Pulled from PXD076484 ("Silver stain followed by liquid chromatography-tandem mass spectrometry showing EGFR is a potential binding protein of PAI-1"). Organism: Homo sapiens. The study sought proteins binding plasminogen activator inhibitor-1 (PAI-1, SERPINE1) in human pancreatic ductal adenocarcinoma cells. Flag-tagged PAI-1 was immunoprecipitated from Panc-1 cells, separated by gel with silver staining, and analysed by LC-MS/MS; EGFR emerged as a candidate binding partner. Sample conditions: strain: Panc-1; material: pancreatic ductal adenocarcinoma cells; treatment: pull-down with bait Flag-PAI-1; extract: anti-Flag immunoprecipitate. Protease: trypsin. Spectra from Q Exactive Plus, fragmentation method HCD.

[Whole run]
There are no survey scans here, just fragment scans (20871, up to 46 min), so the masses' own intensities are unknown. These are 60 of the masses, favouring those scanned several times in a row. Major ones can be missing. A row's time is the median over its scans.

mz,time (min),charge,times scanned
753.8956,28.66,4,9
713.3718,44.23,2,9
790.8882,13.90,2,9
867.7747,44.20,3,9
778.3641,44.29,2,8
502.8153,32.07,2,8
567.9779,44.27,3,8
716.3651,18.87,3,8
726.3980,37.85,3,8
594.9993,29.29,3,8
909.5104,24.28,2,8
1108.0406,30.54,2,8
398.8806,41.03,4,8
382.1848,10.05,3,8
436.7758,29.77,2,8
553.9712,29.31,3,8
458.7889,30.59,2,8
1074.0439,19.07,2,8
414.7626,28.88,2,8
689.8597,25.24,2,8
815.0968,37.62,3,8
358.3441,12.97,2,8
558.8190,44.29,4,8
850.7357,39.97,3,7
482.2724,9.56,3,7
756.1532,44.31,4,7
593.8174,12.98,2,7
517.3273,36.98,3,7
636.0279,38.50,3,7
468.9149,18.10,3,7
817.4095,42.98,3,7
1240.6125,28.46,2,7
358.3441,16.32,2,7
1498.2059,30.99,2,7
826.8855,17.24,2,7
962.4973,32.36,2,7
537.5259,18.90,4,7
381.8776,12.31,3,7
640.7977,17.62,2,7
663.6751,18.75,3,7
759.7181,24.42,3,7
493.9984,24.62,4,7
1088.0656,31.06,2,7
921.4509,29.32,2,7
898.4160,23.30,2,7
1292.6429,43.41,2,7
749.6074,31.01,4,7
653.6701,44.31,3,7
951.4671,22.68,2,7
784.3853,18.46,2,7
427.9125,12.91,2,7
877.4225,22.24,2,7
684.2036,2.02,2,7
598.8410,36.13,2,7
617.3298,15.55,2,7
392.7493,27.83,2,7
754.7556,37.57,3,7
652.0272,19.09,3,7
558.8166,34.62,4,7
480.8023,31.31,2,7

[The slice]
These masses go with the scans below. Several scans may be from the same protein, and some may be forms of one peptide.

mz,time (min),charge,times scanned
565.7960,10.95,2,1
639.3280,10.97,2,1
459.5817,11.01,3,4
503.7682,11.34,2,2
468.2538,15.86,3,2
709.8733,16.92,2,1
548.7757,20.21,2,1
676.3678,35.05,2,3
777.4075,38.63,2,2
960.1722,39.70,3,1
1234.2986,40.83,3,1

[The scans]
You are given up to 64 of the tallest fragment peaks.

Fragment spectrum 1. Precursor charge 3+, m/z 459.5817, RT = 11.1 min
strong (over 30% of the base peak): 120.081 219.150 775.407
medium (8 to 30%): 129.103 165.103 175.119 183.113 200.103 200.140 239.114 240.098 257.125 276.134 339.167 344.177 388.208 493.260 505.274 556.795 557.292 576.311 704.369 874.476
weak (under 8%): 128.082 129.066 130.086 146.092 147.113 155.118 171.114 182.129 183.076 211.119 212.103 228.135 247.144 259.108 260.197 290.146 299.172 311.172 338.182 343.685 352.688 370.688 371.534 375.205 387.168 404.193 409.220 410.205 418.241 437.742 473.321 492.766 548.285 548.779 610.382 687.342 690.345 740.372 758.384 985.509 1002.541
Proposed peptide: VFQQVAQASKDR [firm]
Ions assigned:
  120.081 imm F
  219.150 a2
  775.407 y7
  175.119 y1
  576.311 y5
  505.274 y4
  557.292 y10-17^2+
  874.476 y8
  704.369 y6
  556.795 y10-18^2+
  493.260 y9-17^2+
  200.140 QV-28 internal
  276.134 FQ internal
  388.208 y7^2+
  200.103 AQ internal
  257.125 QQ internal
  344.177 y6-17^2+
  1002.541 y9
  687.342 y6-17
  247.144 b2
  492.766 y9-18^2+
  418.241 y3
  290.146 y2
  228.135 QV internal
  437.742 y8^2+
  404.193 FQQ internal
  343.685 y6-18^2+
  171.114 VA internal
  758.384 y7-17
  352.688 y6^2+
  375.205 b3
  299.172 QVA internal
  985.509 y9-17

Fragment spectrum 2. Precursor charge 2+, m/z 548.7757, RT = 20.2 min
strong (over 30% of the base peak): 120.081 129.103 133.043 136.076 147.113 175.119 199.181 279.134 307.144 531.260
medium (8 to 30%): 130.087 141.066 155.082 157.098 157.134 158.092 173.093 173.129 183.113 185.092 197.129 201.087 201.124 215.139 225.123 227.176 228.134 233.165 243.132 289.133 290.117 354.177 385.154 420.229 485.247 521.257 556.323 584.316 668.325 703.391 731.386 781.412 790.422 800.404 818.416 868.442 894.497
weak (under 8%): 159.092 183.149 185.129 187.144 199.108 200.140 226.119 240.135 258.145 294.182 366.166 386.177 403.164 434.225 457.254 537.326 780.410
Proposed peptide: DRNVVFSPY [firm]
Ions assigned:
  279.134 y2
  120.081 imm F
  136.076 imm Y
  790.422 a7
  584.316 b5
  818.416 b7
  800.404 b7-18
  703.391 a6
  731.386 b6
  485.247 b4
  556.323 a5
  366.166 y3
  457.254 a4
  386.177 b3

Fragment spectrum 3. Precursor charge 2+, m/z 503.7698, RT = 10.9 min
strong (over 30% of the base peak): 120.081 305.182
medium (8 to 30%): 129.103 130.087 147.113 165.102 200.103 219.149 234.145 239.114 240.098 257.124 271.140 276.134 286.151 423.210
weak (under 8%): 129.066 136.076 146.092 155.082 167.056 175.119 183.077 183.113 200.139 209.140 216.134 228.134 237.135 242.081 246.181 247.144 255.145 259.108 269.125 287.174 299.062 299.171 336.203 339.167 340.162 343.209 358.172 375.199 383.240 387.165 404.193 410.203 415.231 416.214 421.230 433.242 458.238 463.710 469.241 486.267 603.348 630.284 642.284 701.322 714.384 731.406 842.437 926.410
Proposed peptide: FQQVAQASK [firm]
Ions assigned:
  120.081 imm F
  305.182 y3
  200.103 AQ internal
  129.103 y1-18
  276.134 b2
  234.145 y2
  147.113 y1
  271.140 AQA internal
  257.124 QQ internal
  130.087 y1-17
  259.108 b2-17
  731.406 y7
  603.348 y6
  714.384 y7-17
  416.214 y4-17
  433.242 y4
  216.134 y2-18
  486.267 y5-18
  404.193 b3
  358.172 AQAS internal
  421.230 y8-18^2+
  299.171 QVA internal
  842.437 y8-17
  200.139 QV-28 internal
  287.174 y3-18
  415.231 y4-18
  387.165 b3-17
  228.134 QV internal

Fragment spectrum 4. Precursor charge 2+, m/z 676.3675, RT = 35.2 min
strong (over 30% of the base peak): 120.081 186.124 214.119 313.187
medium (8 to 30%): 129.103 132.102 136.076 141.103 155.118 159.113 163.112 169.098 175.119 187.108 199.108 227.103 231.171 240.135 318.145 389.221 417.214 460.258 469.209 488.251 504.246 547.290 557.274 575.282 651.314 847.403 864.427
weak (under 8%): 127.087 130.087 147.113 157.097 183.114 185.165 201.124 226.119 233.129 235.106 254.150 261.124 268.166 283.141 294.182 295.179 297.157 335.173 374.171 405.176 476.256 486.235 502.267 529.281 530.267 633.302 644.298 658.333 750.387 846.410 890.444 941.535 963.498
Proposed peptide: NVVFSPYGVASVL [firm]
Ions assigned:
  186.124 a2
  214.119 b2
  313.187 b3
  120.081 imm F
  159.113 SV-28 internal
  231.171 y2
  129.103 GV-28 internal
  417.214 PYGV internal
  136.076 imm Y
  169.098 SV-18 internal
  488.251 PYGVA internal
  187.108 SV internal
  318.145 PYG internal
  864.427 b8
  460.258 b4
  575.282 PYGVAS internal
  847.403 b8-17
  547.290 b5
  132.102 y1
  233.129 PY-28 internal
  261.124 PY internal
  157.097 GV internal
  405.176 SPYG internal
  530.267 b5-17
  295.179 b3-18
  846.410 b8-18
  529.281 b5-18
  963.498 b9

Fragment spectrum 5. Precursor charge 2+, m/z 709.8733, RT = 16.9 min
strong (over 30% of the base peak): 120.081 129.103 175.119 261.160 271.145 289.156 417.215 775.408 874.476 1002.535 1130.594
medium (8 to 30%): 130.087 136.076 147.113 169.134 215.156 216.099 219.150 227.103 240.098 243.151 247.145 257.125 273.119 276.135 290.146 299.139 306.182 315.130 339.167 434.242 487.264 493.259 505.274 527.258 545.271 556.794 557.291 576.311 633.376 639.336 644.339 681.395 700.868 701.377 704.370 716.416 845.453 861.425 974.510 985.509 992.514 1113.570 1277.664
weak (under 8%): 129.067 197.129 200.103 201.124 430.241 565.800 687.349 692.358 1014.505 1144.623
Compared with scan 1, this peptide measures about 42.01 Da heavier. Shared peaks include scan 1's y1, y2, y4, y5, y6, y7, y8 and y9. Shifted by that mass: scan 1's b2 to 289.156, b3 to 417.215.
Proposed peptide: (+42.01)-VFQQVAQASKDR [good]
Ions assigned:
  775.408 y7
  261.160 a2
  175.119 y1
  1002.535 y9
  874.476 y8
  271.145 b2-18
  1130.594 y10
  120.081 imm F
  289.156 b2
  417.215 b3
  576.311 y5
  704.370 y6
  545.271 b4
  257.125 QQ internal
  1113.570 y10-17
  505.274 y4
  700.868 precursor-18^2+
  557.291 y10-17^2+
  487.264 y4-18
  644.339 b5
  985.509 y9-17
  556.794 b10-17^2+
  276.135 FQ internal
  273.119 y2-17
  527.258 b4-18
  639.336 y11^2+
  290.146 y2
  1277.664 y11
  493.259 y9-17^2+
  565.800 y10^2+
  200.103 AQ internal
  687.349 y6-17

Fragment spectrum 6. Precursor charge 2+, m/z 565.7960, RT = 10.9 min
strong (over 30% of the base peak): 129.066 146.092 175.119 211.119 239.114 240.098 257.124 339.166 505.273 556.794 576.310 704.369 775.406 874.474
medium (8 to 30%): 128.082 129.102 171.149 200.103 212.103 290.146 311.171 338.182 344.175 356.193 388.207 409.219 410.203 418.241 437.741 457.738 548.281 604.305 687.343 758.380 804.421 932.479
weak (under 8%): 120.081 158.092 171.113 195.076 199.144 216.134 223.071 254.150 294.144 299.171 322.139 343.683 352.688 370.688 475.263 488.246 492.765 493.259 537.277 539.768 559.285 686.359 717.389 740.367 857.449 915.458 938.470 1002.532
Relative to scan 1, the neutral mass is about 246.15 Da lighter. Recurring here: scan 1's y5, y6, y6^2+, y7, y7^2+, y8, y8^2+ and y9.
Proposed peptide: QQVAQASKDR [good]
Ions assigned:
  775.406 y7
  175.119 y1
  240.098 b2-17
  556.794 precursor-18^2+
  874.474 y8
  239.114 b2-18
  576.310 y5
  339.166 b3-17
  704.369 y6
  505.273 y4
  257.124 b2
  338.182 b3-18
  410.203 b4-17
  687.343 y6-17
  388.207 y7^2+
  344.175 y6-17^2+
  200.103 AQ internal
  290.146 y2
  758.380 y7-17
  409.219 b4-18
  418.241 y3
  356.193 b3
  437.741 y8^2+
  857.449 y8-17
  299.171 QVA internal
  343.683 y6-18^2+
  686.359 y6-18
  171.113 VA internal
  559.285 y5-17
  493.259 y9-17^2+
  216.134 SK internal
  158.092 y1-17
  537.277 b5-18
  492.765 y9-18^2+
  1002.532 y9
  352.688 y6^2+
  488.246 y4-17
  938.470 b9-18

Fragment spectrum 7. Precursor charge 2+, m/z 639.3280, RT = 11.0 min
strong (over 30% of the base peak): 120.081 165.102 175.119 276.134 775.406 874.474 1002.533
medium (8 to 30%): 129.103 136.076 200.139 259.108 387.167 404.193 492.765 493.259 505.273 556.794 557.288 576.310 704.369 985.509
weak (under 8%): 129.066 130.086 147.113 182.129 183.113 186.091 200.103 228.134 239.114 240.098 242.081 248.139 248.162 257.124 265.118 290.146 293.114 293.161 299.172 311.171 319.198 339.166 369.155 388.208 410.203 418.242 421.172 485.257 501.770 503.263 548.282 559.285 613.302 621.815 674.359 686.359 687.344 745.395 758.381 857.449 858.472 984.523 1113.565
Against scan 1, the neutral mass is about 99.08 Da lighter. Shared peaks include scan 1's y3, y4, y5, y6, y7, y7^2+, y8 and y9.
Proposed peptide: FQQVAQASKDR [good]
Ions assigned:
  120.081 imm F
  775.406 y7
  276.134 b2
  1002.533 y9
  874.474 y8
  175.119 y1
  404.193 b3
  576.310 y5
  704.369 y6
  259.108 b2-17
  985.509 y9-17
  505.273 y4
  557.288 y10-17^2+
  493.259 y9-17^2+
  556.794 y10-18^2+
  200.139 QV-28 internal
  492.765 y9-18^2+
  387.167 b3-17
  257.124 QQ internal
  758.381 y7-17
  228.134 QV internal
  687.344 y6-17
  984.523 y9-18
  290.146 y2
  299.172 QVA internal
  200.103 AQ internal
  503.263 b4
  501.770 y9^2+
  1113.565 y10-17
  248.139 a2
  418.242 y3
  857.449 y8-17
  388.208 y7^2+
  686.359 y6-18
  559.285 y5-17

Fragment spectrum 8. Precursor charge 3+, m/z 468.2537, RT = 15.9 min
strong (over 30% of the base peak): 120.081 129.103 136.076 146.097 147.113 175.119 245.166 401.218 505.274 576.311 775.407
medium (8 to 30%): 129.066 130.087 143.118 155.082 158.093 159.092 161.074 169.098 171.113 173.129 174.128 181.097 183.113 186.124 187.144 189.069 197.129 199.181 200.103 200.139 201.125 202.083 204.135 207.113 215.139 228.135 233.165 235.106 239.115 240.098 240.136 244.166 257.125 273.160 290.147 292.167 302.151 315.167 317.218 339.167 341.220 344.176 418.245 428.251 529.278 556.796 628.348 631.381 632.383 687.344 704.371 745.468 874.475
Compared with scan 1, the neutral mass is about 26.02 Da heavier. Recurring here: scan 1's y1, y2, y3, y4, y5, y6, y7 and y8. Shifted by that mass: that scan's b2 to 273.160, b3 to 401.218.
Proposed peptide: (+26.02)-VFQQVAQASKDR [good]
Ions assigned:
  120.081 imm F
  245.166 a2
  175.119 y1
  576.311 y5
  775.407 y7
  505.274 y4
  401.218 b3
  704.371 y6
  273.160 b2
  529.278 b4
  418.245 y3
  874.475 y8
  556.796 y10-18^2+
  228.135 QV internal
  257.125 QQ internal
  687.344 y6-17
  171.113 VA internal
  143.118 VA-28 internal
  200.139 QV-28 internal
  158.093 y1-17
  344.176 y6-17^2+
  200.103 AQ internal
  290.147 y2
  628.348 b5

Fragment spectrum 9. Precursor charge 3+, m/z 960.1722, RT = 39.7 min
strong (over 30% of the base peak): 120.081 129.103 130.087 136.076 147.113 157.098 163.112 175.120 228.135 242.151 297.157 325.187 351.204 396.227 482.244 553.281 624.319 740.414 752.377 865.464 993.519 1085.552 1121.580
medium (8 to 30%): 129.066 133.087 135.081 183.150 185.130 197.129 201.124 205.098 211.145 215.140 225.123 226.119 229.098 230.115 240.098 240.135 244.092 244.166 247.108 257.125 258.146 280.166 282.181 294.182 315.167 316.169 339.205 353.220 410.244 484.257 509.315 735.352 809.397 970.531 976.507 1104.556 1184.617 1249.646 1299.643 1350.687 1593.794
Proposed peptide: GVASVLAMLQLTTGGETQQQIQAAMGFK [good]
Ions assigned:
  351.204 y3
  120.081 imm F
  129.103 a2
  624.319 y6
  752.377 y7
  482.244 y4
  242.151 LQ internal
  147.113 y1
  865.464 y8
  553.281 y5
  157.098 b2
  1121.580 y10
  297.157 b4-18
  993.519 y9
  396.227 b5-18
  130.087 y1-17
  228.135 b3
  735.352 y7-17
  294.182 y2
  1104.556 y10-17
  509.315 b6-18
  1350.687 y12
  197.129 LT-18 internal
  240.135 VAS-18 internal
  1249.646 y11
  205.098 GF internal
  230.115 TQ internal
  316.169 LAM internal
  257.125 QQ internal
  185.130 LA internal
  244.092 GGE internal
  315.167 b4
  258.146 VAS internal
  215.140 LT internal

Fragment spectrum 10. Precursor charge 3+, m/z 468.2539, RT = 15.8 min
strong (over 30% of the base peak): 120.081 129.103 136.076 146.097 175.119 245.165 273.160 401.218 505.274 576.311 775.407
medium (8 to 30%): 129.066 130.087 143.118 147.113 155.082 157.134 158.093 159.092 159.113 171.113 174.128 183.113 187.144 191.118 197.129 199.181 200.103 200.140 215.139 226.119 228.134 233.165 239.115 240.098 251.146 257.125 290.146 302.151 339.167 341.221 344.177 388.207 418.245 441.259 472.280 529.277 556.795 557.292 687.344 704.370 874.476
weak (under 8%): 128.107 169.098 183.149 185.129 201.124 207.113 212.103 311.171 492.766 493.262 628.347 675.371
Same precursor as scan 8 and at about the same time. Recurring here: that scan's y1, y2, y3, y4, y5, y6, y7 and y8.
Proposed peptide: (+26.02)-VFQQVAQASKDR [good]
Ions assigned:
  120.081 imm F
  175.119 y1
  245.165 a2
  576.311 y5
  775.407 y7
  505.274 y4
  401.218 b3
  273.160 b2
  704.370 y6
  529.277 b4
  418.245 y3
  257.125 QQ internal
  687.344 y6-17
  874.476 y8
  557.292 y10-17^2+
  556.795 y10-18^2+
  344.177 y6-17^2+
  158.093 y1-17
  171.113 VA internal
  143.118 VA-28 internal
  200.140 QV-28 internal
  388.207 y7^2+
  228.134 QV internal
  200.103 AQ internal
  290.146 y2
  493.262 y9-17^2+
  492.766 y9-18^2+
  628.347 b5

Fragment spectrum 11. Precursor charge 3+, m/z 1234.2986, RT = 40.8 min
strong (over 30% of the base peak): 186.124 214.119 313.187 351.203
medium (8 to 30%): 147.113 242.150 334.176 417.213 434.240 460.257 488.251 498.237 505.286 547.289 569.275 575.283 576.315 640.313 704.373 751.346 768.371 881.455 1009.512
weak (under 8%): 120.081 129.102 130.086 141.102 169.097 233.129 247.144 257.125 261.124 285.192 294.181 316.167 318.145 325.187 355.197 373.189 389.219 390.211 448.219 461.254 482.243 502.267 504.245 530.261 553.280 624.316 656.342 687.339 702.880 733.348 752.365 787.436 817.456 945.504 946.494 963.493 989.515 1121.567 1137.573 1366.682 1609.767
Against scan 9, this peptide measures about 822.38 Da heavier. The peaks in common include that scan's y1, y2 and y3.
Proposed peptide: NVVFSPYGVASVLAMLQLTTGGETQQQIQAAM(+15.99)GFK [firm]
Ions assigned:
  214.119 b2
  313.187 b3
  186.124 a2
  351.203 y3
  640.313 y6
  768.371 y7
  569.275 y5
  498.237 y4
  460.257 b4
  547.289 b5
  242.150 LQ internal
  147.113 y1
  488.251 PYGVA internal
  881.455 y8
  576.315 y6-64
  417.213 PYGV internal
  704.373 y7-64
  334.176 y3-17
  434.240 y4-64
  1009.512 y9
  751.346 y7-17
  575.283 PYGVAS internal
  120.081 imm F
  316.167 LAM internal
  130.086 y1-17
  963.493 b9
  285.192 a3
  1366.682 y12
  294.181 y2
  1137.573 y10
  1609.767 y15
  129.102 y1-18
  261.124 PY internal
  318.145 PYG internal
  247.144 VF internal
  817.456 y8-64
  373.189 MLQ internal
  257.125 QQ internal
  233.129 PY-28 internal
  530.261 b5-17
  1121.567 b11

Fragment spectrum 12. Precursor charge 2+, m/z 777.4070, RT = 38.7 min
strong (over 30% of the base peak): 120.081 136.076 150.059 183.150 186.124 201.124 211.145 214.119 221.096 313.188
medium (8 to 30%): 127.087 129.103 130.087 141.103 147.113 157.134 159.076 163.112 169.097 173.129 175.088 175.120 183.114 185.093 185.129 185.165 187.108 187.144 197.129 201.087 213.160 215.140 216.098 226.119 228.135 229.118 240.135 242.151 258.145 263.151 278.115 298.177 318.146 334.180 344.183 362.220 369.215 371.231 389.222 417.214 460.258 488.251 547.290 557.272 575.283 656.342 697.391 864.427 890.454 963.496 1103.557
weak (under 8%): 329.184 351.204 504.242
Against scan 4, this peptide measures about 202.08 Da heavier. Recurring here: that scan's b2, b3, b4, b5, b8 and b9. Moved by the same mass: scan 4's y1 to 334.180 (y3 here).
Proposed peptide: NVVFSPYGVASVLAM [firm]
Ions assigned:
  186.124 a2
  214.119 b2
  120.081 imm F
  313.188 b3
  150.059 y1
  136.076 imm Y
  221.096 y2
  185.129 LA internal
  157.134 LA-28 internal
  488.251 PYGVA internal
  169.097 SV-18 internal
  417.214 PYGV internal
  213.160 VL internal
  185.165 VL-28 internal
  460.258 b4
  240.135 VAS-18 internal
  575.283 PYGVAS internal
  228.135 GVA internal
  864.427 b8
  159.076 AS internal
  371.231 ASVL internal
  334.180 y3
  258.145 VAS internal
  547.290 b5
  187.108 SV internal
  185.093 SP internal
  1103.557 b11-18
  318.146 PYG internal
  963.496 b9

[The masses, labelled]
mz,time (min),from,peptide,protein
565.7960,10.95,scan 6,QQVAQASKDR,SERPINE1
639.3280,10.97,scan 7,FQQVAQASKDR,SERPINE1
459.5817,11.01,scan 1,VFQQVAQASKDR,SERPINE1
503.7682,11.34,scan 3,FQQVAQASK,SERPINE1
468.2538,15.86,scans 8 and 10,(+26.02)-VFQQVAQASKDR,SERPINE1
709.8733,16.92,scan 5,(+42.01)-VFQQVAQASKDR,SERPINE1
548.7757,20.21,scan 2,DRNVVFSPY,SERPINE1
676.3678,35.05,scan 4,NVVFSPYGVASVL,SERPINE1
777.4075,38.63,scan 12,NVVFSPYGVASVLAM,SERPINE1
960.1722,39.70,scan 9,GVASVLAMLQLTTGGETQQQIQAAMGFK,SERPINE1
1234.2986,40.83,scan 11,NVVFSPYGVASVLAMLQLTTGGETQQQIQAAM(+15.99)GFK,SERPINE1

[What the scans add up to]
- Scans 1, 2, 3, 4, 5, 6, 7, 8, 9, 10, 11 and 12: 9 peptides of Plasminogen activator inhibitor 1 (SERPINE1, P05121). These scans cover residues 42-88 of its 402 residues.